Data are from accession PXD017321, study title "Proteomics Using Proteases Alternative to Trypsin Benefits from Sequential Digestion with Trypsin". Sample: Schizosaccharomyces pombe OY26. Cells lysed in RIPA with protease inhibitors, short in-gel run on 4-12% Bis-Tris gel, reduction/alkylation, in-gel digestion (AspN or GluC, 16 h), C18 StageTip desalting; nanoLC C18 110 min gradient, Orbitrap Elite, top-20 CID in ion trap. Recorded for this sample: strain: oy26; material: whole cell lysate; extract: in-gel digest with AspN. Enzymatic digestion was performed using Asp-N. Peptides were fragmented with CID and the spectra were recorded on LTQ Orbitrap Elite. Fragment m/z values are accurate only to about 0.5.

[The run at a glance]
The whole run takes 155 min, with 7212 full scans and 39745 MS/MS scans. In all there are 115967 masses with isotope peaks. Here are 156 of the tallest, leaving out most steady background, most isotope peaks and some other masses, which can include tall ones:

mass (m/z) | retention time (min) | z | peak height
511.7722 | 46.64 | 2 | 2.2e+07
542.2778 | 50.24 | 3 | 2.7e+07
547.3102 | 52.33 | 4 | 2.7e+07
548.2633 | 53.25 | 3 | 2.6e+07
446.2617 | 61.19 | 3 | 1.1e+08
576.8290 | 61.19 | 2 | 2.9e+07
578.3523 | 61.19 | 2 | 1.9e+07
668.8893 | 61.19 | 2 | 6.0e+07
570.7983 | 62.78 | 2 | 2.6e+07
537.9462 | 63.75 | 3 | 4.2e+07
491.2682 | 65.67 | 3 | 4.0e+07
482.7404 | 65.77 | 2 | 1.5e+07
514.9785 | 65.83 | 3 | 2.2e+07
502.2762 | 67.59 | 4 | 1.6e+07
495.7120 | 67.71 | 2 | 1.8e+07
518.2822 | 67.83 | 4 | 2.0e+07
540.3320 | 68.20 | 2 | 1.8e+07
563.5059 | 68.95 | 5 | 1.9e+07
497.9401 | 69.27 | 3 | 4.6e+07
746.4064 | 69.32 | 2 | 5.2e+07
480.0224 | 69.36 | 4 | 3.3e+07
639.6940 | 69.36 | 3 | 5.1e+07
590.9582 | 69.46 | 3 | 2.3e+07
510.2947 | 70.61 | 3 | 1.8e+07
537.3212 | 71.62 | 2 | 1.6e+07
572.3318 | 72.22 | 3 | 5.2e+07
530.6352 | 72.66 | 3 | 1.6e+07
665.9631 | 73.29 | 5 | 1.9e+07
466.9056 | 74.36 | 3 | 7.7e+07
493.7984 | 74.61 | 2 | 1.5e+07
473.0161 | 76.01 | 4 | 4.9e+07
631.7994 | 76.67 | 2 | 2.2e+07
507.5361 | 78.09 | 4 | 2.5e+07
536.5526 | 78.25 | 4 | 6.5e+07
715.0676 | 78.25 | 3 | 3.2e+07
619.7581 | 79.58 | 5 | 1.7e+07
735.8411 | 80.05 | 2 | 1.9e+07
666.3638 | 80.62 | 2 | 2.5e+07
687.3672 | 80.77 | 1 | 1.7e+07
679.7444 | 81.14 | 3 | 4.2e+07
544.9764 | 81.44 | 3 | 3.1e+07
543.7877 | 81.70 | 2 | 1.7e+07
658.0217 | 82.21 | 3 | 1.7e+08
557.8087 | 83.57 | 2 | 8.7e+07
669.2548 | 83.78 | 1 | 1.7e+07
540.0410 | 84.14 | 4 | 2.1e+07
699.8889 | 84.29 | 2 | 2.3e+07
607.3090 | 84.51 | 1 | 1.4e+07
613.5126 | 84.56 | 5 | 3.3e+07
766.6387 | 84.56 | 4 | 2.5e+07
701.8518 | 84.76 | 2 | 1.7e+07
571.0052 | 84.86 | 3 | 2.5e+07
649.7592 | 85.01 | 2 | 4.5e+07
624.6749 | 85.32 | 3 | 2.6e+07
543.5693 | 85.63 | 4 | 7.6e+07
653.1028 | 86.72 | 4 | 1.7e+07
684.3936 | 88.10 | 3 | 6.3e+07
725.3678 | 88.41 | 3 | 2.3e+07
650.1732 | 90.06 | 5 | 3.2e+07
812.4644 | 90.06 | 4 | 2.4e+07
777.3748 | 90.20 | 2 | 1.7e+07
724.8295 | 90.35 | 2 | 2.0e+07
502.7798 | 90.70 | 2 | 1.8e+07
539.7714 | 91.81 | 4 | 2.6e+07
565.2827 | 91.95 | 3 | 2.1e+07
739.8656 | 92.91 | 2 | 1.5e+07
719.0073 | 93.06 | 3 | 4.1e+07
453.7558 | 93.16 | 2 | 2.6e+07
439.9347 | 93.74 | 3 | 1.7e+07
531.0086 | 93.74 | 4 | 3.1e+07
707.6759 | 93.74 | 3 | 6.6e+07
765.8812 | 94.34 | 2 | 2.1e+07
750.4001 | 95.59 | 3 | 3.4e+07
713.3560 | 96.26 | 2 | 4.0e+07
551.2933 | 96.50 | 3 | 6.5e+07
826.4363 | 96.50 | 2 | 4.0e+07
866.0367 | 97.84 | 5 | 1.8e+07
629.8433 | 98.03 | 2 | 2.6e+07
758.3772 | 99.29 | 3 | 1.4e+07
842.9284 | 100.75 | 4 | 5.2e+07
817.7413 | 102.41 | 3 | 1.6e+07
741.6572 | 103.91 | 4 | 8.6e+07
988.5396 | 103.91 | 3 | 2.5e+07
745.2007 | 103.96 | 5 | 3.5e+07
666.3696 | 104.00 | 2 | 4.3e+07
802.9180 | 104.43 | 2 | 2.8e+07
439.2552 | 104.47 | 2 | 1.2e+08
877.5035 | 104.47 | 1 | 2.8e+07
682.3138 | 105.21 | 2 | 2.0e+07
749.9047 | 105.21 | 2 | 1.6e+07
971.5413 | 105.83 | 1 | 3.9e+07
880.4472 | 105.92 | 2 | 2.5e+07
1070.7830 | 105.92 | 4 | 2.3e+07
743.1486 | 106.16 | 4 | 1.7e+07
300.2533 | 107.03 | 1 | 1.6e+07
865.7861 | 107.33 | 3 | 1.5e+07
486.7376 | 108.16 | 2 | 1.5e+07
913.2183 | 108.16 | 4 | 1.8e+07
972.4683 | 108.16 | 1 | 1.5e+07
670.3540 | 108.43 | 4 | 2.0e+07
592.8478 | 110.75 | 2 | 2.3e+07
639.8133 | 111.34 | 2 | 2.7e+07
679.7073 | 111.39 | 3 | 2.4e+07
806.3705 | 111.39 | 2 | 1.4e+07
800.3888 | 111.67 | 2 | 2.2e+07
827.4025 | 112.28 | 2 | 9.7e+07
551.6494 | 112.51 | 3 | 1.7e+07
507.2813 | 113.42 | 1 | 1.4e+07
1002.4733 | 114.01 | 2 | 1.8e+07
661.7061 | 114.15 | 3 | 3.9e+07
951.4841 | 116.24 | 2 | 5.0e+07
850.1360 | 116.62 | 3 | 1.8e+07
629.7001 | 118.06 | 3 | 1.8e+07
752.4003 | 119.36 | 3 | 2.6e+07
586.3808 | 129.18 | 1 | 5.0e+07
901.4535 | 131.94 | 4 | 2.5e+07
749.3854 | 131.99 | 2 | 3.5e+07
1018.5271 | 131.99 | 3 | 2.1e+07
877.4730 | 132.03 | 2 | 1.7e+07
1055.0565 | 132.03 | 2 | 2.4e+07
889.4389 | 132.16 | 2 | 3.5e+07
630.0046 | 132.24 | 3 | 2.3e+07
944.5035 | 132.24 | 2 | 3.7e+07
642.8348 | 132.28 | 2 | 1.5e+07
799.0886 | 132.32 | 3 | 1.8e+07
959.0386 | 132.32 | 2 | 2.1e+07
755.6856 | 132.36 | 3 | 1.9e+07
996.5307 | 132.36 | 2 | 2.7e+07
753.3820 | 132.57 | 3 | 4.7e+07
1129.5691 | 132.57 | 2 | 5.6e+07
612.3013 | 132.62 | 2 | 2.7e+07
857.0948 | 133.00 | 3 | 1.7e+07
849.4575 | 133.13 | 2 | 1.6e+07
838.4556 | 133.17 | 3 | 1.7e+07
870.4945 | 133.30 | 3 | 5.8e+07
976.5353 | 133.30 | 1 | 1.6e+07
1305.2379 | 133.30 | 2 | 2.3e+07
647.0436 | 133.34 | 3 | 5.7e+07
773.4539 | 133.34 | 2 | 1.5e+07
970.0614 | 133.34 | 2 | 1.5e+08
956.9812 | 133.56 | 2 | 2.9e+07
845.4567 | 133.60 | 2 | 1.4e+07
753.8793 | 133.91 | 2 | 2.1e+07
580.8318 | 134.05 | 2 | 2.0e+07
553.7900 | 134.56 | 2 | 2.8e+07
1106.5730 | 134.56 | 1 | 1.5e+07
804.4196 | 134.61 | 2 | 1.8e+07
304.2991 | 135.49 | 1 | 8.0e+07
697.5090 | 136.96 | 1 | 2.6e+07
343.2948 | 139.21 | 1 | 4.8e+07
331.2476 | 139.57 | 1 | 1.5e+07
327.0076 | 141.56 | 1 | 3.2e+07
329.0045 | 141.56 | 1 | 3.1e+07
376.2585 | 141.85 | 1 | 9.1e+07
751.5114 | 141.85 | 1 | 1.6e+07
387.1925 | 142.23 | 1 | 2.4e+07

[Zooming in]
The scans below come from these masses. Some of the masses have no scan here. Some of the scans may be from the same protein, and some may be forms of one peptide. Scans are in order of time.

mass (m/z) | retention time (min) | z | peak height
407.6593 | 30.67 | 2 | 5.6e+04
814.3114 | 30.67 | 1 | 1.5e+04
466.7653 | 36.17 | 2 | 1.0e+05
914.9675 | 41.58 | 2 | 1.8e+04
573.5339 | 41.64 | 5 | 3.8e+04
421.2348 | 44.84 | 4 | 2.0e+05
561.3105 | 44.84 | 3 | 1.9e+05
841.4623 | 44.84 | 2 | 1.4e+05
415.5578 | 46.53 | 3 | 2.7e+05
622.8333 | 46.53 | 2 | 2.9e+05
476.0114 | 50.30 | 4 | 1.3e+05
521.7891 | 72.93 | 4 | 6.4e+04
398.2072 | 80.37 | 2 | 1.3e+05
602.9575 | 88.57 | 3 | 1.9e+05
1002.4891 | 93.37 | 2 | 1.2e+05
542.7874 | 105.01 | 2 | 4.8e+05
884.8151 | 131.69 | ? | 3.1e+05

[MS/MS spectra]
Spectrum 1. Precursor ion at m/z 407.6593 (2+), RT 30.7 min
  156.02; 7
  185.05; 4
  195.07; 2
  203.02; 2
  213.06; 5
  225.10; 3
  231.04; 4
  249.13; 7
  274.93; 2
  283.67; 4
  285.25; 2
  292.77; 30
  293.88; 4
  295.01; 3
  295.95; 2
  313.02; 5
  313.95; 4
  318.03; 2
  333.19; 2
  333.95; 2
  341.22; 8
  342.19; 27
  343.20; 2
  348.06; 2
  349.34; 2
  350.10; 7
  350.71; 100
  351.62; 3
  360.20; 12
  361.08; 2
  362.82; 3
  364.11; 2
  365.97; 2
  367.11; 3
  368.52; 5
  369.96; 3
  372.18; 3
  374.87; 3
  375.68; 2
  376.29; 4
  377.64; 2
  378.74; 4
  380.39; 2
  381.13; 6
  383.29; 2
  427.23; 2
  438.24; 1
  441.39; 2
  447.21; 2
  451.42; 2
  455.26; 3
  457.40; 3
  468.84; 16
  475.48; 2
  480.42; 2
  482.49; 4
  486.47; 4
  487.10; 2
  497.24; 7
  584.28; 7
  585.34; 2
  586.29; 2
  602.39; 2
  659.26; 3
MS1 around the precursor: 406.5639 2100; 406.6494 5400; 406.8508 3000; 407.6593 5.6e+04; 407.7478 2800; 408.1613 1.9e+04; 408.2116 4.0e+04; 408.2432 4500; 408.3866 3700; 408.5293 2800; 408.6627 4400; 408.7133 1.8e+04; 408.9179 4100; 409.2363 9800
Call: DDSHFGH
Posterior probability: 99%
Also possible: nothing close
Source protein: Pdp3-interacting factor 1 (ptf1, Q9P6N2)
Fragment ions:
  156.02; 7 <y1>
  185.05; 4 <?>
  195.07; 2 <?>
  203.02; 2 <a2>
  213.06; 5 <?>
  225.10; 3 <?>
  231.04; 4 <b2>
  249.13; 7 <?>
  274.93; 2 <?>
  283.67; 4 <?>
  285.25; 2 <?>
  292.77; 30 <y5²⁺>
  293.88; 4 <?>
  295.01; 3 <?>
  295.95; 2 <?>
  313.02; 5 <?>
  313.95; 4 <?>
  318.03; 2 <?>
  333.19; 2 <?>
  333.95; 2 <?>
  341.22; 8 <?>
  342.19; 27 <y3-H2O>
  343.20; 2 <?>
  348.06; 2 <?>
  349.34; 2 <?>
  350.10; 7 <?>
  350.71; 100 <?>
  351.62; 3 <?>
  360.20; 12 <y3>
  361.08; 2 <y3 isotope>
  362.82; 3 <?>
  364.11; 2 <?>
  365.97; 2 <?>
  367.11; 3 <?>
  368.52; 5 <?>
  369.96; 3 <?>
  372.18; 3 <?>
  374.87; 3 <?>
  375.68; 2 <?>
  376.29; 4 <?>
  377.64; 2 <?>
  378.74; 4 <?>
  380.39; 2 <?>
  381.13; 6 <?>
  383.29; 2 <?>
  427.23; 2 <?>
  438.24; 1 <?>
  441.39; 2 <?>
  447.21; 2 <?>
  451.42; 2 <?>
  455.26; 3 <b4>
  457.40; 3 <?>
  468.84; 16 <?>
  475.48; 2 <?>
  480.42; 2 <?>
  482.49; 4 <?>
  486.47; 4 <?>
  487.10; 2 <?>
  497.24; 7 <y4>
  584.28; 7 <?>
  585.34; 2 <?>
  586.29; 2 <?>
  602.39; 2 <?>
  659.26; 3 <b6>

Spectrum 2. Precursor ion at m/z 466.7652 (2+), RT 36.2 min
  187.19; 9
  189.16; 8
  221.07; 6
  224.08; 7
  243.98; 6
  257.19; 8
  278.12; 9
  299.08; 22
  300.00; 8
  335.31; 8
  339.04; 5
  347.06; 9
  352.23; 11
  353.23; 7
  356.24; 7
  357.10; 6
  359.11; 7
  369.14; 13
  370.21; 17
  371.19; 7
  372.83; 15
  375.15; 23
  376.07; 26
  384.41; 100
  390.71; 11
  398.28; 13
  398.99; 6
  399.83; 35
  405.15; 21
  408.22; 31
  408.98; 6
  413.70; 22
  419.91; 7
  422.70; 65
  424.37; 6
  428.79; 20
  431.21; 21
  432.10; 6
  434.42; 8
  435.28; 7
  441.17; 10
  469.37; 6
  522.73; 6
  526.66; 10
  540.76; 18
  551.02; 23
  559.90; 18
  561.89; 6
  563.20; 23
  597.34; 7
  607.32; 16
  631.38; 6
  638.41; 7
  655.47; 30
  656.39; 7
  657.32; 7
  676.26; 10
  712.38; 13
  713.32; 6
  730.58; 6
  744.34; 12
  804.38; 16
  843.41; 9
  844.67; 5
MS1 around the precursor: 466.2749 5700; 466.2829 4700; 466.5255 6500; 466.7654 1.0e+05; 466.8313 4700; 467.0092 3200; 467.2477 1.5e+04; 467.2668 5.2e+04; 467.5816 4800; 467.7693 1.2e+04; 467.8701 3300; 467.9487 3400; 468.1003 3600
Call: KKIVGEGMA
Posterior probability: 99%
Also possible: nothing close
Source protein: GDT1-like protein C17G8.08c (SPAC17G8.08c, Q10320)
Fragment ions:
  187.19; 9 <?>
  189.16; 8 <?>
  221.07; 6 <y2>
  224.08; 7 <?>
  243.98; 6 <?>
  257.19; 8 <b2>
  278.12; 9 <y3>
  299.08; 22 <?>
  300.00; 8 <?>
  335.31; 8 <?>
  339.04; 5 <?>
  347.06; 9 <?>
  352.23; 11 <b3-H2O>
  353.23; 7 <?>
  356.24; 7 <?>
  357.10; 6 <?>
  359.11; 7 <?>
  369.14; 13 <?>
  370.21; 17 <b3>
  371.19; 7 <?>
  372.83; 15 <?>
  375.15; 23 <?>
  376.07; 26 <?>
  384.41; 100 <?>
  390.71; 11 <?>
  398.28; 13 <?>
  398.99; 6 <?>
  399.83; 35 <?>
  405.15; 21 <?>
  408.22; 31 <?>
  408.98; 6 <?>
  413.70; 22 <?>
  419.91; 7 <?>
  422.70; 65 <b8²⁺>
  424.37; 6 <?>
  428.79; 20 <?>
  431.21; 21 <?>
  432.10; 6 <?>
  434.42; 8 <?>
  435.28; 7 <?>
  441.17; 10 <?>
  469.37; 6 <b4>
  522.73; 6 <?>
  526.66; 10 <?>
  540.76; 18 <?>
  551.02; 23 <?>
  559.90; 18 <?>
  561.89; 6 <?>
  563.20; 23 <y6>
  597.34; 7 <?>
  607.32; 16 <?>
  631.38; 6 <?>
  638.41; 7 <b6-NH3>
  655.47; 30 <b6>
  656.39; 7 <b6 isotope>
  657.32; 7 <?>
  676.26; 10 <y7>
  712.38; 13 <b7>
  713.32; 6 <b7 isotope>
  730.58; 6 <?>
  744.34; 12 <?>
  804.38; 16 <y8>
  843.41; 9 <b8>
  844.67; 5 <?>

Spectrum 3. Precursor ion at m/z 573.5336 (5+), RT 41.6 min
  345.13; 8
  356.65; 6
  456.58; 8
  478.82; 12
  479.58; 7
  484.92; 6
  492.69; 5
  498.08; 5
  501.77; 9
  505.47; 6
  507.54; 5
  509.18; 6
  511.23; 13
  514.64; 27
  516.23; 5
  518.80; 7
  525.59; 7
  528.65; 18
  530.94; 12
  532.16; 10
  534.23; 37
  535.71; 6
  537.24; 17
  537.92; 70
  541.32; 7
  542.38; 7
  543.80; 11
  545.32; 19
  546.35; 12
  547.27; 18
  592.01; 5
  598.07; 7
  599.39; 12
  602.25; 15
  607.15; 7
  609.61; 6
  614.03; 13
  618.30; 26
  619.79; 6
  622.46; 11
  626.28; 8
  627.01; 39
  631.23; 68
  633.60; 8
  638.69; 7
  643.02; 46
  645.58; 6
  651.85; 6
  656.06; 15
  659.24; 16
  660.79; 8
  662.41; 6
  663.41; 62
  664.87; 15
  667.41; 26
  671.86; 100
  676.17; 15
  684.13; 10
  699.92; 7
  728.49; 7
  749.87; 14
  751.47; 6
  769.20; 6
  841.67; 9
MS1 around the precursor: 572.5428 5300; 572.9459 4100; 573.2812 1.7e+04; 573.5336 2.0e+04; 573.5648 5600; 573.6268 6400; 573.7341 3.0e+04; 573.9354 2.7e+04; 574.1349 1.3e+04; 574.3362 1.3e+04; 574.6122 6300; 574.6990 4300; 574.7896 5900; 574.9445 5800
Call: DVKERKVKAKAITFHRKKNLQYY
Posterior probability: 65%
Also possible: something else 35%
Source protein: GTP-binding nuclear protein spi1 (spi1, P28748), if the peptide is right
Fragment ions:
  345.13; 8 <y2>
  356.65; 6 <?>
  456.58; 8 <?>
  478.82; 12 <y7²⁺>
  479.58; 7 <?>
  484.92; 6 <?>
  492.69; 5 <?>
  498.08; 5 <?>
  501.77; 9 <?>
  505.47; 6 <?>
  507.54; 5 <?>
  509.18; 6 <?>
  511.23; 13 <?>
  514.64; 27 <?>
  516.23; 5 <?>
  518.80; 7 <?>
  525.59; 7 <?>
  528.65; 18 <?>
  530.94; 12 <?>
  532.16; 10 <?>
  534.23; 37 <?>
  535.71; 6 <?>
  537.24; 17 <?>
  537.92; 70 <y12³⁺>
  541.32; 7 <?>
  542.38; 7 <?>
  543.80; 11 <?>
  545.32; 19 <?>
  546.35; 12 <?>
  547.27; 18 <?>
  592.01; 5 <?>
  598.07; 7 <?>
  599.39; 12 <?>
  602.25; 15 <?>
  607.15; 7 <?>
  609.61; 6 <?>
  614.03; 13 <?>
  618.30; 26 <?>
  619.79; 6 <?>
  622.46; 11 <?>
  626.28; 8 <?>
  627.01; 39 <?>
  631.23; 68 <?>
  633.60; 8 <?>
  638.69; 7 <?>
  643.02; 46 <?>
  645.58; 6 <?>
  651.85; 6 <?>
  656.06; 15 <?>
  659.24; 16 <?>
  660.79; 8 <?>
  662.41; 6 <?>
  663.41; 62 <?>
  664.87; 15 <?>
  667.41; 26 <?>
  671.86; 100 <?>
  676.17; 15 <?>
  684.13; 10 <b12²⁺>
  699.92; 7 <?>
  728.49; 7 <?>
  749.87; 14 <y11²⁺>
  751.47; 6 <?>
  769.20; 6 <?>
  841.67; 9 <y13²⁺>

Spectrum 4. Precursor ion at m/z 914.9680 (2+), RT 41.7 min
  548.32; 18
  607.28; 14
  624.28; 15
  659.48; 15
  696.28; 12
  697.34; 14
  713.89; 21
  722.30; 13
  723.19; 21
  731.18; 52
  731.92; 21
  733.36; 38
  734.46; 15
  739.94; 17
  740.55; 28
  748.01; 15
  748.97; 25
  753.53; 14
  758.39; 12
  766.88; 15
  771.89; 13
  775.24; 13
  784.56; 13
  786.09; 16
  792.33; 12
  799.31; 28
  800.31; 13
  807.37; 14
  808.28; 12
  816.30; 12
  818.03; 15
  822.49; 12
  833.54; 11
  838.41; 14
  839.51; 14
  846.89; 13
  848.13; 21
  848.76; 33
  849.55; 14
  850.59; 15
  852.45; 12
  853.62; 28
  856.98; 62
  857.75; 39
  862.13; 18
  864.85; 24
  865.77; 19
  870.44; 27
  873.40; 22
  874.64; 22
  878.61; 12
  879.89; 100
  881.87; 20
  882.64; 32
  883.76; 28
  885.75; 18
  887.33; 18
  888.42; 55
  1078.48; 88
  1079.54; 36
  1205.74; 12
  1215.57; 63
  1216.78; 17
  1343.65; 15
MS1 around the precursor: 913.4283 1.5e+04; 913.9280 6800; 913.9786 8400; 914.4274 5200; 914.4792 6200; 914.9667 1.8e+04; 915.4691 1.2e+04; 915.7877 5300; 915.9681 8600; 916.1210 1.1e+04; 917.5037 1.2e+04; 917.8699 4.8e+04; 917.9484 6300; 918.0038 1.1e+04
Call: DVSAIKHPEEVHPTNR
Posterior probability: 99%
Also possible: nothing close
Source protein: GDT1-like protein C17G8.08c (SPAC17G8.08c, Q10320)
Fragment ions:
  548.32; 18 <?>
  607.28; 14 <y5-NH3>
  624.28; 15 <y5>
  659.48; 15 <?>
  696.28; 12 <?>
  697.34; 14 <?>
  713.89; 21 <?>
  722.30; 13 <?>
  723.19; 21 <y6 or a7>
  731.18; 52 <?>
  731.92; 21 <?>
  733.36; 38 <b7-H2O>
  734.46; 15 <?>
  739.94; 17 <?>
  740.55; 28 <?>
  748.01; 15 <?>
  748.97; 25 <?>
  753.53; 14 <?>
  758.39; 12 <?>
  766.88; 15 <?>
  771.89; 13 <?>
  775.24; 13 <?>
  784.56; 13 <?>
  786.09; 16 <?>
  792.33; 12 <?>
  799.31; 28 <?>
  800.31; 13 <?>
  807.37; 14 <?>
  808.28; 12 <?>
  816.30; 12 <?>
  818.03; 15 <?>
  822.49; 12 <?>
  833.54; 11 <?>
  838.41; 14 <?>
  839.51; 14 <?>
  846.89; 13 <?>
  848.13; 21 <?>
  848.76; 33 <?>
  849.55; 14 <?>
  850.59; 15 <?>
  852.45; 12 <y7>
  853.62; 28 <?>
  856.98; 62 <?>
  857.75; 39 <?>
  862.13; 18 <?>
  864.85; 24 <?>
  865.77; 19 <?>
  870.44; 27 <?>
  873.40; 22 <?>
  874.64; 22 <?>
  878.61; 12 <?>
  879.89; 100 <?>
  881.87; 20 <?>
  882.64; 32 <?>
  883.76; 28 <?>
  885.75; 18 <?>
  887.33; 18 <?>
  888.42; 55 <?>
  1078.48; 88 <y9>
  1079.54; 36 <y9 isotope>
  1205.74; 12 <b11>
  1215.57; 63 <y10>
  1216.78; 17 <?>
  1343.65; 15 <y11>

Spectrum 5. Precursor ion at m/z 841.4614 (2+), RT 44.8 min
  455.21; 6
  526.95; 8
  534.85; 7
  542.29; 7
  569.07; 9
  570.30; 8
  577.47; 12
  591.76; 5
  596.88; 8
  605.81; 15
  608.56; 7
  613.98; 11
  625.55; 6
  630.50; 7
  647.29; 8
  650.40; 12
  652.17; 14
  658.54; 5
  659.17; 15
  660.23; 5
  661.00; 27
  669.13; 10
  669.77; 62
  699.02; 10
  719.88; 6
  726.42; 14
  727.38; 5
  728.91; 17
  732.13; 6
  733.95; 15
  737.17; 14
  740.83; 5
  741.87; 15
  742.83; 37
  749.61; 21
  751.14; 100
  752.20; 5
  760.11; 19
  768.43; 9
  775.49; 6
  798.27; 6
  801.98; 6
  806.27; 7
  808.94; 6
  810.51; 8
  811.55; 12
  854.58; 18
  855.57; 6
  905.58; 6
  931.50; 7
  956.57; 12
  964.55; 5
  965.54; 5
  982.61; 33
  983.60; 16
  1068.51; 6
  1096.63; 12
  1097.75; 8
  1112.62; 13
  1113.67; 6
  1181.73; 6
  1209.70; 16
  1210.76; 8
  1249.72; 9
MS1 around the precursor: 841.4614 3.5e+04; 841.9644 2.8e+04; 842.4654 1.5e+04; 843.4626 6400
Call: AITFHRKKNLQYY
Posterior probability: 99%
Also possible: nothing close
Source protein: GTP-binding nuclear protein spi1 (spi1, P28748)
Fragment ions:
  455.21; 6 <y3-H2O>
  526.95; 8 <?>
  534.85; 7 <?>
  542.29; 7 <a5>
  569.07; 9 <?>
  570.30; 8 <b5>
  577.47; 12 <?>
  591.76; 5 <?>
  596.88; 8 <?>
  605.81; 15 <?>
  608.56; 7 <?>
  613.98; 11 <?>
  625.55; 6 <y9²⁺>
  630.50; 7 <?>
  647.29; 8 <?>
  650.40; 12 <?>
  652.17; 14 <?>
  658.54; 5 <?>
  659.17; 15 <?>
  660.23; 5 <?>
  661.00; 27 <?>
  669.13; 10 <?>
  669.77; 62 <b11²⁺>
  699.02; 10 <y10²⁺>
  719.88; 6 <?>
  726.42; 14 <b6>
  727.38; 5 <b6 isotope>
  728.91; 17 <?>
  732.13; 6 <?>
  733.95; 15 <?>
  737.17; 14 <?>
  740.83; 5 <?>
  741.87; 15 <?>
  742.83; 37 <?>
  749.61; 21 <y11²⁺>
  751.14; 100 <b12²⁺>
  752.20; 5 <?>
  760.11; 19 <?>
  768.43; 9 <?>
  775.49; 6 <?>
  798.27; 6 <?>
  801.98; 6 <?>
  806.27; 7 <?>
  808.94; 6 <?>
  810.51; 8 <?>
  811.55; 12 <?>
  854.58; 18 <b7>
  855.57; 6 <b7 isotope>
  905.58; 6 <?>
  931.50; 7 <?>
  956.57; 12 <y7>
  964.55; 5 <b8-H2O>
  965.54; 5 <?>
  982.61; 33 <b8>
  983.60; 16 <b8 isotope>
  1068.51; 6 <?>
  1096.63; 12 <b9>
  1097.75; 8 <b9 isotope>
  1112.62; 13 <y8>
  1113.67; 6 <y8 isotope>
  1181.73; 6 <a10>
  1209.70; 16 <b10>
  1210.76; 8 <b10 isotope>
  1249.72; 9 <y9>

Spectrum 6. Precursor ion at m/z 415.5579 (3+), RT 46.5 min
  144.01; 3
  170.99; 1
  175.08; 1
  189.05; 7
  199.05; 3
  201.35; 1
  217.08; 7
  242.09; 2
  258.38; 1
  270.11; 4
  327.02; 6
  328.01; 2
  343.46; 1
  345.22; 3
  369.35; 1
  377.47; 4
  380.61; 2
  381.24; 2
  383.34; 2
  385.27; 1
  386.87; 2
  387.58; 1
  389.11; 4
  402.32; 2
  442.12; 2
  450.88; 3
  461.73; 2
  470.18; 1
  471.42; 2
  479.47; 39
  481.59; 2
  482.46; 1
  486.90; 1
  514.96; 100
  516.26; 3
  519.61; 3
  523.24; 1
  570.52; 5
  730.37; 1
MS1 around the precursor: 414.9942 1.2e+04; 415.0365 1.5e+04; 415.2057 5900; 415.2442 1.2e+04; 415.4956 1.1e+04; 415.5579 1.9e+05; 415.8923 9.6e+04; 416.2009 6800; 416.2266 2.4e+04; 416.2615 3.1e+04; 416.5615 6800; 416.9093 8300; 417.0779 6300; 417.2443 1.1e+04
Call: DTAGQEKLGGLR
Posterior probability: 99%
Also possible: nothing close
Source protein: GTP-binding nuclear protein spi1 (spi1, P28748)
Fragment ions:
  144.01; 3 <?>
  170.99; 1 <?>
  175.08; 1 <?>
  189.05; 7 <a2>
  199.05; 3 <b2-H2O>
  201.35; 1 <?>
  217.08; 7 <b2>
  242.09; 2 <?>
  258.38; 1 <?>
  270.11; 4 <?>
  327.02; 6 <?>
  328.01; 2 <?>
  343.46; 1 <?>
  345.22; 3 <?>
  369.35; 1 <?>
  377.47; 4 <?>
  380.61; 2 <?>
  381.24; 2 <?>
  383.34; 2 <?>
  385.27; 1 <?>
  386.87; 2 <y7²⁺>
  387.58; 1 <?>
  389.11; 4 <?>
  402.32; 2 <?>
  442.12; 2 <?>
  450.88; 3 <?>
  461.73; 2 <?>
  470.18; 1 <?>
  471.42; 2 <?>
  479.47; 39 <y9²⁺ or b10²⁺>
  481.59; 2 <?>
  482.46; 1 <?>
  486.90; 1 <?>
  514.96; 100 <y10²⁺>
  516.26; 3 <?>
  519.61; 3 <?>
  523.24; 1 <?>
  570.52; 5 <?>
  730.37; 1 <?>

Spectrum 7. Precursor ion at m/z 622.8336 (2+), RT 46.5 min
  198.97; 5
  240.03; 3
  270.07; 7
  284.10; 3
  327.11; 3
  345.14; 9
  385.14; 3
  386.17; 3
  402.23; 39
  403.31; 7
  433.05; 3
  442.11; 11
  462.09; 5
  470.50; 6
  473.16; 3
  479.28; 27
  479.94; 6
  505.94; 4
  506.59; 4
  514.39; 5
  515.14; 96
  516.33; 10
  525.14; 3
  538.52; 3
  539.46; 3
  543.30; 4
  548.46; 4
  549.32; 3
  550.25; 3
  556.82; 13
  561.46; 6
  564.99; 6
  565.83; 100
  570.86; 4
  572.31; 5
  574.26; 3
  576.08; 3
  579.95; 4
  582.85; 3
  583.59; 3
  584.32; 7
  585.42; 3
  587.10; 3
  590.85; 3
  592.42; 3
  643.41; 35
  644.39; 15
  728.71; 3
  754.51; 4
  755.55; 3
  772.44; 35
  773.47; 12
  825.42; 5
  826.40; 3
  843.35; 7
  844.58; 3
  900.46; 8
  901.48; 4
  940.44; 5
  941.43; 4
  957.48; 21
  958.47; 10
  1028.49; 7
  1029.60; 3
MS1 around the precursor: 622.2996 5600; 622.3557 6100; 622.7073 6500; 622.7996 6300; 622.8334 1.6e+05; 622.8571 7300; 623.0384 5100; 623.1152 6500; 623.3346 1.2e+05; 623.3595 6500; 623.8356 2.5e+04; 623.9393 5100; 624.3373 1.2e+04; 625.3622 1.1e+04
Call: DTAGQEKLGGLR
Posterior probability: 99%
Also possible: nothing close
Source protein: GTP-binding nuclear protein spi1 (spi1, P28748)
Fragment ions:
  198.97; 5 <b2-H2O>
  240.03; 3 <?>
  270.07; 7 <?>
  284.10; 3 <?>
  327.11; 3 <?>
  345.14; 9 <b4 or y3>
  385.14; 3 <y4-NH3>
  386.17; 3 <?>
  402.23; 39 <y4>
  403.31; 7 <y4 isotope>
  433.05; 3 <?>
  442.11; 11 <?>
  462.09; 5 <?>
  470.50; 6 <?>
  473.16; 3 <b5>
  479.28; 27 <y9²⁺ or b10²⁺>
  479.94; 6 <?>
  505.94; 4 <?>
  506.59; 4 <?>
  514.39; 5 <?>
  515.14; 96 <y5>
  516.33; 10 <y5 isotope>
  525.14; 3 <?>
  538.52; 3 <?>
  539.46; 3 <?>
  543.30; 4 <?>
  548.46; 4 <?>
  549.32; 3 <?>
  550.25; 3 <?>
  556.82; 13 <?>
  561.46; 6 <?>
  564.99; 6 <?>
  565.83; 100 <?>
  570.86; 4 <?>
  572.31; 5 <?>
  574.26; 3 <a6>
  576.08; 3 <?>
  579.95; 4 <?>
  582.85; 3 <?>
  583.59; 3 <?>
  584.32; 7 <?>
  585.42; 3 <?>
  587.10; 3 <?>
  590.85; 3 <?>
  592.42; 3 <?>
  643.41; 35 <y6>
  644.39; 15 <y6 isotope>
  728.71; 3 <?>
  754.51; 4 <y7-H2O>
  755.55; 3 <?>
  772.44; 35 <y7>
  773.47; 12 <y7 isotope>
  825.42; 5 <b8-H2O>
  826.40; 3 <?>
  843.35; 7 <b8>
  844.58; 3 <?>
  900.46; 8 <?>
  901.48; 4 <?>
  940.44; 5 <?>
  941.43; 4 <?>
  957.48; 21 <y9>
  958.47; 10 <y9 isotope>
  1028.49; 7 <y10>
  1029.60; 3 <y10 isotope>

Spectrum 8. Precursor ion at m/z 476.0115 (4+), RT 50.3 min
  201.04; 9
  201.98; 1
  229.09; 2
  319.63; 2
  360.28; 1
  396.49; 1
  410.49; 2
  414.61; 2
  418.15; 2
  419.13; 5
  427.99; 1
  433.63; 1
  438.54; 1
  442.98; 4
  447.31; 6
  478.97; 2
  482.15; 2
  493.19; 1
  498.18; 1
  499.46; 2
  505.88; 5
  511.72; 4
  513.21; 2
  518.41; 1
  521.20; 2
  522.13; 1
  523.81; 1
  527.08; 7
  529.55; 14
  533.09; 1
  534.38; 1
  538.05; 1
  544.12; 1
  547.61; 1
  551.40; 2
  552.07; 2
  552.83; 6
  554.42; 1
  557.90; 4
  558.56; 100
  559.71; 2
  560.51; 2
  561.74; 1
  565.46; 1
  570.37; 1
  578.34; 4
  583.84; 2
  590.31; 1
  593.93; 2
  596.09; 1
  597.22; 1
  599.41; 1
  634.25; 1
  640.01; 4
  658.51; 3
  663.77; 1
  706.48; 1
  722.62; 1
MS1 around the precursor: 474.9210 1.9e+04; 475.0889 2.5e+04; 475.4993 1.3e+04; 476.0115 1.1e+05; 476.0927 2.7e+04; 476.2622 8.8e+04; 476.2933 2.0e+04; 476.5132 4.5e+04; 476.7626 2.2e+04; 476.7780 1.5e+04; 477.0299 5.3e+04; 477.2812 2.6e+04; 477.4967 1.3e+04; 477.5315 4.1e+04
Call: DLSAAKETEHLFAKKGR
Posterior probability: 99%
Also possible: nothing close
Source protein: Pdp3-interacting factor 1 (ptf1, Q9P6N2)
Fragment ions:
  201.04; 9 <a2>
  201.98; 1 <?>
  229.09; 2 <b2>
  319.63; 2 <?>
  360.28; 1 <?>
  396.49; 1 <?>
  410.49; 2 <?>
  414.61; 2 <?>
  418.15; 2 <?>
  419.13; 5 <?>
  427.99; 1 <?>
  433.63; 1 <?>
  438.54; 1 <?>
  442.98; 4 <?>
  447.31; 6 <?>
  478.97; 2 <?>
  482.15; 2 <?>
  493.19; 1 <?>
  498.18; 1 <?>
  499.46; 2 <?>
  505.88; 5 <?>
  511.72; 4 <?>
  513.21; 2 <?>
  518.41; 1 <?>
  521.20; 2 <?>
  522.13; 1 <?>
  523.81; 1 <?>
  527.08; 7 <?>
  529.55; 14 <y14³⁺>
  533.09; 1 <?>
  534.38; 1 <?>
  538.05; 1 <?>
  544.12; 1 <?>
  547.61; 1 <?>
  551.40; 2 <?>
  552.07; 2 <?>
  552.83; 6 <?>
  554.42; 1 <?>
  557.90; 4 <?>
  558.56; 100 <y15³⁺>
  559.71; 2 <?>
  560.51; 2 <?>
  561.74; 1 <?>
  565.46; 1 <?>
  570.37; 1 <?>
  578.34; 4 <?>
  583.84; 2 <?>
  590.31; 1 <?>
  593.93; 2 <y10²⁺>
  596.09; 1 <?>
  597.22; 1 <?>
  599.41; 1 <?>
  634.25; 1 <?>
  640.01; 4 <?>
  658.51; 3 <y11²⁺>
  663.77; 1 <?>
  706.48; 1 <?>
  722.62; 1 <?>

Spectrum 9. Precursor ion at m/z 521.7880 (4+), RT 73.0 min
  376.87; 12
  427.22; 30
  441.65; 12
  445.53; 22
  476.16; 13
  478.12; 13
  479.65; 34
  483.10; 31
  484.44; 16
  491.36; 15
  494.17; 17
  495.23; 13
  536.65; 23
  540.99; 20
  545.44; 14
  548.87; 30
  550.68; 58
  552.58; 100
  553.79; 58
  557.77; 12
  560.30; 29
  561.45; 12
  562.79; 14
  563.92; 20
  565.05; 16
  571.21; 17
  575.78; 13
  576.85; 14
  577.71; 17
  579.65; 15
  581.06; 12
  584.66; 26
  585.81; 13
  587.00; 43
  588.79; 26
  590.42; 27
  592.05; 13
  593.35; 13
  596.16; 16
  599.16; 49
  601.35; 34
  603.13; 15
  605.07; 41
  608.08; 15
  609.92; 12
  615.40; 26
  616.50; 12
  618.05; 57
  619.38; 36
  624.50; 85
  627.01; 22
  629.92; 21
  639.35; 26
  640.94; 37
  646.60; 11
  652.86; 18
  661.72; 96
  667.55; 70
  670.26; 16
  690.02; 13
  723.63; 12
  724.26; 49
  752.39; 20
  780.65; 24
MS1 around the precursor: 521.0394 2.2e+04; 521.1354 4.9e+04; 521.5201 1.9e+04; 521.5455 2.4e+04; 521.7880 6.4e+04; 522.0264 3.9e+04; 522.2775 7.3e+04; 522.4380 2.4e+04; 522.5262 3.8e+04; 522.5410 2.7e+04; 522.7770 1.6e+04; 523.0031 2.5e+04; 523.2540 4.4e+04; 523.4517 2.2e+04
Call: DIKPANILLDHRGMIKYS
Posterior probability: 85%
Also possible: something else 15%
Source protein: MAP kinase kinase kinase wis4 (wis4, O14299)
Fragment ions:
  376.87; 12 <?>
  427.22; 30 <?>
  441.65; 12 <?>
  445.53; 22 <?>
  476.16; 13 <?>
  478.12; 13 <?>
  479.65; 34 <?>
  483.10; 31 <?>
  484.44; 16 <?>
  491.36; 15 <?>
  494.17; 17 <?>
  495.23; 13 <?>
  536.65; 23 <?>
  540.99; 20 <?>
  545.44; 14 <?>
  548.87; 30 <?>
  550.68; 58 <?>
  552.58; 100 <?>
  553.79; 58 <?>
  557.77; 12 <?>
  560.30; 29 <?>
  561.45; 12 <?>
  562.79; 14 <?>
  563.92; 20 <?>
  565.05; 16 <?>
  571.21; 17 <?>
  575.78; 13 <?>
  576.85; 14 <?>
  577.71; 17 <?>
  579.65; 15 <?>
  581.06; 12 <?>
  584.66; 26 <?>
  585.81; 13 <?>
  587.00; 43 <?>
  588.79; 26 <?>
  590.42; 27 <?>
  592.05; 13 <?>
  593.35; 13 <?>
  596.16; 16 <?>
  599.16; 49 <?>
  601.35; 34 <?>
  603.13; 15 <?>
  605.07; 41 <?>
  608.08; 15 <?>
  609.92; 12 <?>
  615.40; 26 <?>
  616.50; 12 <?>
  618.05; 57 <?>
  619.38; 36 <?>
  624.50; 85 <?>
  627.01; 22 <?>
  629.92; 21 <?>
  639.35; 26 <b6>
  640.94; 37 <?>
  646.60; 11 <?>
  652.86; 18 <?>
  661.72; 96 <?>
  667.55; 70 <?>
  670.26; 16 <?>
  690.02; 13 <?>
  723.63; 12 <y12²⁺>
  724.26; 49 <?>
  752.39; 20 <b7>
  780.65; 24 <y13²⁺>

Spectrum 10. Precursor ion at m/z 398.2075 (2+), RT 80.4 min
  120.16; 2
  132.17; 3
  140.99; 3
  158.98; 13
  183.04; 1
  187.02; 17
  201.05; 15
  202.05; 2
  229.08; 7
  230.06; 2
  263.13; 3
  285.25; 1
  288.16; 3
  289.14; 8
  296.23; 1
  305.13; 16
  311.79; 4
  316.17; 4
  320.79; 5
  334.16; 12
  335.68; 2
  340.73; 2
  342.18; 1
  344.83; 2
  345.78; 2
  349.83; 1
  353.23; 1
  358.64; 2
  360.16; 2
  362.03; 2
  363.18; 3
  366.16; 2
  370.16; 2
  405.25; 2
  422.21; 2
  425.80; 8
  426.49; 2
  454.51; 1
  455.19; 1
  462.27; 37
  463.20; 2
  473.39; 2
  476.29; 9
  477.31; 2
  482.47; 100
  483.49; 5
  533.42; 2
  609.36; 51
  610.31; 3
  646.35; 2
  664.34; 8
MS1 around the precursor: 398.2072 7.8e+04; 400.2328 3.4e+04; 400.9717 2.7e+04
Call: DAFAKML
Posterior probability: 99%
Also possible: nothing close
Source protein: Pdp3-interacting factor 1 (ptf1, Q9P6N2)
Fragment ions:
  120.16; 2 <immonium F>
  132.17; 3 <y1>
  140.99; 3 <?>
  158.98; 13 <a2>
  183.04; 1 <?>
  187.02; 17 <b2>
  201.05; 15 <?>
  202.05; 2 <?>
  229.08; 7 <?>
  230.06; 2 <?>
  263.13; 3 <y2>
  285.25; 1 <?>
  288.16; 3 <?>
  289.14; 8 <?>
  296.23; 1 <?>
  305.13; 16 <y5²⁺>
  311.79; 4 <?>
  316.17; 4 <b3-H2O>
  320.79; 5 <?>
  334.16; 12 <b3>
  335.68; 2 <?>
  340.73; 2 <y6²⁺>
  342.18; 1 <?>
  344.83; 2 <?>
  345.78; 2 <?>
  349.83; 1 <?>
  353.23; 1 <?>
  358.64; 2 <?>
  360.16; 2 <?>
  362.03; 2 <?>
  363.18; 3 <?>
  366.16; 2 <?>
  370.16; 2 <?>
  405.25; 2 <?>
  422.21; 2 <?>
  425.80; 8 <?>
  426.49; 2 <?>
  454.51; 1 <?>
  455.19; 1 <?>
  462.27; 37 <y4>
  463.20; 2 <y4 isotope>
  473.39; 2 <?>
  476.29; 9 <?>
  477.31; 2 <?>
  482.47; 100 <?>
  483.49; 5 <?>
  533.42; 2 <?>
  609.36; 51 <y5>
  610.31; 3 <y5 isotope>
  646.35; 2 <b6-H2O>
  664.34; 8 <b6>

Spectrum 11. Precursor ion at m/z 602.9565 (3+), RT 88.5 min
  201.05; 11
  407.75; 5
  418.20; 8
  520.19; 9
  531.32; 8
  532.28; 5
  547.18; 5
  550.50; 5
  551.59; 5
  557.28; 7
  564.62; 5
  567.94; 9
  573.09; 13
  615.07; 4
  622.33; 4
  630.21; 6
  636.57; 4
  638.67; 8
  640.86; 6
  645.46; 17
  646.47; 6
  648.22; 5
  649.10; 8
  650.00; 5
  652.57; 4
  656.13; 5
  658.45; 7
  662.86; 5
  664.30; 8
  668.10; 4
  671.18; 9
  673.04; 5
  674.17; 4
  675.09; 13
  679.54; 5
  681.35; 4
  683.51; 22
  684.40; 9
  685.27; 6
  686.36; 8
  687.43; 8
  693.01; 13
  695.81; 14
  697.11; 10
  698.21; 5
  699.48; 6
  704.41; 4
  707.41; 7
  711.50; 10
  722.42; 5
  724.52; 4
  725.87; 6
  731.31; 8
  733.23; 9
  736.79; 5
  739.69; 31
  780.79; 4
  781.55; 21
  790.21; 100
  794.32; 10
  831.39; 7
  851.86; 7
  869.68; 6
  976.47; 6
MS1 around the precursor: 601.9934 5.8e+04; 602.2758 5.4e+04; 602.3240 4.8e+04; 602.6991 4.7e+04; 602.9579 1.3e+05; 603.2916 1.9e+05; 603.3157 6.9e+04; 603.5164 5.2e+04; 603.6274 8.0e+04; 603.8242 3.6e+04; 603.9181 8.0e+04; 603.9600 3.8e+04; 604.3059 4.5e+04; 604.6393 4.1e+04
Call: DINVHPDGQWNIVYH
Posterior probability: 99%
Also possible: nothing close
Source protein: Pdp3-interacting factor 1 (ptf1, Q9P6N2)
Fragment ions:
  201.05; 11 <a2>
  407.75; 5 <?>
  418.20; 8 <y3>
  520.19; 9 <?>
  531.32; 8 <y4>
  532.28; 5 <?>
  547.18; 5 <?>
  550.50; 5 <?>
  551.59; 5 <?>
  557.28; 7 <?>
  564.62; 5 <?>
  567.94; 9 <?>
  573.09; 13 <?>
  615.07; 4 <?>
  622.33; 4 <?>
  630.21; 6 <?>
  636.57; 4 <?>
  638.67; 8 <?>
  640.86; 6 <?>
  645.46; 17 <y5>
  646.47; 6 <y5 isotope>
  648.22; 5 <?>
  649.10; 8 <?>
  650.00; 5 <?>
  652.57; 4 <?>
  656.13; 5 <?>
  658.45; 7 <b6-H2O>
  662.86; 5 <?>
  664.30; 8 <?>
  668.10; 4 <?>
  671.18; 9 <?>
  673.04; 5 <?>
  674.17; 4 <?>
  675.09; 13 <?>
  679.54; 5 <?>
  681.35; 4 <?>
  683.51; 22 <y11²⁺>
  684.40; 9 <?>
  685.27; 6 <?>
  686.36; 8 <?>
  687.43; 8 <?>
  693.01; 13 <?>
  695.81; 14 <b12²⁺>
  697.11; 10 <?>
  698.21; 5 <?>
  699.48; 6 <?>
  704.41; 4 <?>
  707.41; 7 <?>
  711.50; 10 <?>
  722.42; 5 <?>
  724.52; 4 <?>
  725.87; 6 <?>
  731.31; 8 <?>
  733.23; 9 <y12²⁺>
  736.79; 5 <?>
  739.69; 31 <?>
  780.79; 4 <?>
  781.55; 21 <?>
  790.21; 100 <y13²⁺>
  794.32; 10 <?>
  831.39; 7 <?>
  851.86; 7 <?>
  869.68; 6 <?>
  976.47; 6 <b9>

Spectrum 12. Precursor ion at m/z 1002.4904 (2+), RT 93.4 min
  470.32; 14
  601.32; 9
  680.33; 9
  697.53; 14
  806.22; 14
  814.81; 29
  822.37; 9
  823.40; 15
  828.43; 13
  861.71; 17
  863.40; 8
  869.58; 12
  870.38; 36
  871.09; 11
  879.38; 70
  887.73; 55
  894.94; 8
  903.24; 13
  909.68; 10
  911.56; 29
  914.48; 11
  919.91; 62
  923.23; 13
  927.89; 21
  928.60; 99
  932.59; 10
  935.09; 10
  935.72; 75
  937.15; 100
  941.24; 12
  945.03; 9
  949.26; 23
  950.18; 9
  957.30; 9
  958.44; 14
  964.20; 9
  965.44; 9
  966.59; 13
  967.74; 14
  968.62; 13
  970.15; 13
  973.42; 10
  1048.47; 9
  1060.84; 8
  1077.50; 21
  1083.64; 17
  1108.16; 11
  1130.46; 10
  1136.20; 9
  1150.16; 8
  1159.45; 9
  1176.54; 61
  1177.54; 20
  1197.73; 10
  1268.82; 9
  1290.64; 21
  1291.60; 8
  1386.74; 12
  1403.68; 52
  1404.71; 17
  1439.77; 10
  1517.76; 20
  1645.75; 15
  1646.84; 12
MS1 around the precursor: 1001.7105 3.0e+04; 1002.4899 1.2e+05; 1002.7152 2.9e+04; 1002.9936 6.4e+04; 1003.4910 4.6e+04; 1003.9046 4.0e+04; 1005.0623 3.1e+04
Call: DNFGMGNANRVNLNQQVL
Posterior probability: 99%
Also possible: nothing close
Source protein: Pdp3-interacting factor 1 (ptf1, Q9P6N2)
Fragment ions:
  470.32; 14 <y4-NH3>
  601.32; 9 <y5>
  680.33; 9 <?>
  697.53; 14 <?>
  806.22; 14 <?>
  814.81; 29 <?>
  822.37; 9 <?>
  823.40; 15 <?>
  828.43; 13 <y7>
  861.71; 17 <?>
  863.40; 8 <?>
  869.58; 12 <?>
  870.38; 36 <?>
  871.09; 11 <?>
  879.38; 70 <?>
  887.73; 55 <b16²⁺ or y16²⁺>
  894.94; 8 <?>
  903.24; 13 <?>
  909.68; 10 <?>
  911.56; 29 <?>
  914.48; 11 <?>
  919.91; 62 <?>
  923.23; 13 <?>
  927.89; 21 <?>
  928.60; 99 <?>
  932.59; 10 <?>
  935.09; 10 <?>
  935.72; 75 <?>
  937.15; 100 <b17²⁺>
  941.24; 12 <?>
  945.03; 9 <y17²⁺>
  949.26; 23 <?>
  950.18; 9 <?>
  957.30; 9 <?>
  958.44; 14 <?>
  964.20; 9 <?>
  965.44; 9 <?>
  966.59; 13 <?>
  967.74; 14 <?>
  968.62; 13 <?>
  970.15; 13 <?>
  973.42; 10 <?>
  1048.47; 9 <?>
  1060.84; 8 <?>
  1077.50; 21 <b10>
  1083.64; 17 <y9>
  1108.16; 11 <?>
  1130.46; 10 <?>
  1136.20; 9 <?>
  1150.16; 8 <?>
  1159.45; 9 <b11-NH3>
  1176.54; 61 <b11>
  1177.54; 20 <b11 isotope>
  1197.73; 10 <y10>
  1268.82; 9 <y11>
  1290.64; 21 <b12>
  1291.60; 8 <b12 isotope>
  1386.74; 12 <b13-NH3>
  1403.68; 52 <b13>
  1404.71; 17 <b13 isotope>
  1439.77; 10 <y13>
  1517.76; 20 <b14>
  1645.75; 15 <b15>
  1646.84; 12 <b15 isotope>

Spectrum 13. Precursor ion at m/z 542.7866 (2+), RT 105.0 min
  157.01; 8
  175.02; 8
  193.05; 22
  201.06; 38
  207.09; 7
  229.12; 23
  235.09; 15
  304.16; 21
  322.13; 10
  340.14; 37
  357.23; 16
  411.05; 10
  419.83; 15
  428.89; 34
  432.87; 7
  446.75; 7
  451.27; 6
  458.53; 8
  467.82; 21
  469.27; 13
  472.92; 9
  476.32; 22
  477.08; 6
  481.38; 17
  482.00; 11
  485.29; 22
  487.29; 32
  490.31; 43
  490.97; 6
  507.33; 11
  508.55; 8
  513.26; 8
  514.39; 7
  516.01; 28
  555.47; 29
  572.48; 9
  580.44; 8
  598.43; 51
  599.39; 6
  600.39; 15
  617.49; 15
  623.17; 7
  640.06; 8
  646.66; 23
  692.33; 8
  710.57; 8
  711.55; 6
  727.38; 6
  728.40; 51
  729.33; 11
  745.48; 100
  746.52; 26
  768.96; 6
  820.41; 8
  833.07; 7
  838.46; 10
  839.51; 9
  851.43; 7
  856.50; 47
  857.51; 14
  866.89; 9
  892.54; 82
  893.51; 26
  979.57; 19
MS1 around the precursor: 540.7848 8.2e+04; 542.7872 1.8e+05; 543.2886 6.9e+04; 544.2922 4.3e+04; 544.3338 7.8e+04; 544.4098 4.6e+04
Call: DLQKLFFSS
Posterior probability: 99%
Also possible: nothing close
Source protein: Pdp3-interacting factor 1 (ptf1, Q9P6N2)
Fragment ions:
  157.01; 8 <?>
  175.02; 8 <y2-H2O>
  193.05; 22 <y2>
  201.06; 38 <a2>
  207.09; 7 <?>
  229.12; 23 <b2>
  235.09; 15 <?>
  304.16; 21 <?>
  322.13; 10 <?>
  340.14; 37 <y3>
  357.23; 16 <b3>
  411.05; 10 <?>
  419.83; 15 <?>
  428.89; 34 <y7²⁺>
  432.87; 7 <?>
  446.75; 7 <b7²⁺>
  451.27; 6 <?>
  458.53; 8 <?>
  467.82; 21 <?>
  469.27; 13 <y4-H2O>
  472.92; 9 <?>
  476.32; 22 <?>
  477.08; 6 <?>
  481.38; 17 <?>
  482.00; 11 <?>
  485.29; 22 <b4>
  487.29; 32 <y4>
  490.31; 43 <b8²⁺>
  490.97; 6 <?>
  507.33; 11 <?>
  508.55; 8 <?>
  513.26; 8 <?>
  514.39; 7 <?>
  516.01; 28 <?>
  555.47; 29 <?>
  572.48; 9 <?>
  580.44; 8 <b5-H2O>
  598.43; 51 <b5>
  599.39; 6 <b5 isotope>
  600.39; 15 <y5>
  617.49; 15 <?>
  623.17; 7 <?>
  640.06; 8 <?>
  646.66; 23 <?>
  692.33; 8 <?>
  710.57; 8 <y6-H2O>
  711.55; 6 <?>
  727.38; 6 <b6-H2O>
  728.40; 51 <y6>
  729.33; 11 <y6 isotope>
  745.48; 100 <b6>
  746.52; 26 <b6 isotope>
  768.96; 6 <?>
  820.41; 8 <?>
  833.07; 7 <?>
  838.46; 10 <y7-H2O>
  839.51; 9 <?>
  851.43; 7 <?>
  856.50; 47 <y7>
  857.51; 14 <y7 isotope>
  866.89; 9 <?>
  892.54; 82 <b7>
  893.51; 26 <b7 isotope>
  979.57; 19 <b8>

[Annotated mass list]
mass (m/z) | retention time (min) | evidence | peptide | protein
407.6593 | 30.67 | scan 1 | DDSHFGH | ptf1
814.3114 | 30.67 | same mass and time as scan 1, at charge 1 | DDSHFGH | ptf1
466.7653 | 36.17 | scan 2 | KKIVGEGMA | SPAC17G8.08c
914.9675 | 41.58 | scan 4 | DVSAIKHPEEVHPTNR | SPAC17G8.08c
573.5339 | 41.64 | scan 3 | DVKERKVKAKAITFHRKKNLQYY (uncertain) | spi1, if the peptide is right
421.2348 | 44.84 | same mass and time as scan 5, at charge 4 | AITFHRKKNLQYY | spi1
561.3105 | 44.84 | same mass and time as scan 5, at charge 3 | AITFHRKKNLQYY | spi1
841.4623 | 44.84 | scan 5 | AITFHRKKNLQYY | spi1
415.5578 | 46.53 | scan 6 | DTAGQEKLGGLR | spi1
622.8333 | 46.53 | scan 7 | DTAGQEKLGGLR | spi1
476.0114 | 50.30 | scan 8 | DLSAAKETEHLFAKKGR | ptf1
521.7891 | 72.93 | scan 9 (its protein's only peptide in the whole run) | DIKPANILLDHRGMIKYS | wis4 (rests on one peptide)
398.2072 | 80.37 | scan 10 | DAFAKML | ptf1
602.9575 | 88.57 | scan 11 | DINVHPDGQWNIVYH | ptf1
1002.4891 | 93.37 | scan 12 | DNFGMGNANRVNLNQQVL | ptf1
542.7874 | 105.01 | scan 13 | DLQKLFFSS | ptf1
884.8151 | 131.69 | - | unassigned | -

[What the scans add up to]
- Scans 1, 8, 10, 11, 12 and 13: 6 peptides of Pdp3-interacting factor 1 (ptf1, Q9P6N2). These scans cover residues 28-45, 53-59, 130-151, 180-196 and 221-229 of its 229 residues.
- Scans 2 and 4: 2 peptides of GDT1-like protein C17G8.08c (SPAC17G8.08c, Q10320). These scans cover residues 20-44 of its 287 residues.
- Scans 5, 6 and 7: 2 peptides of GTP-binding nuclear protein spi1 (spi1, P28748). These scans cover residues 64-75 and 134-146 of its 216 residues. Scan 3 may belong here too.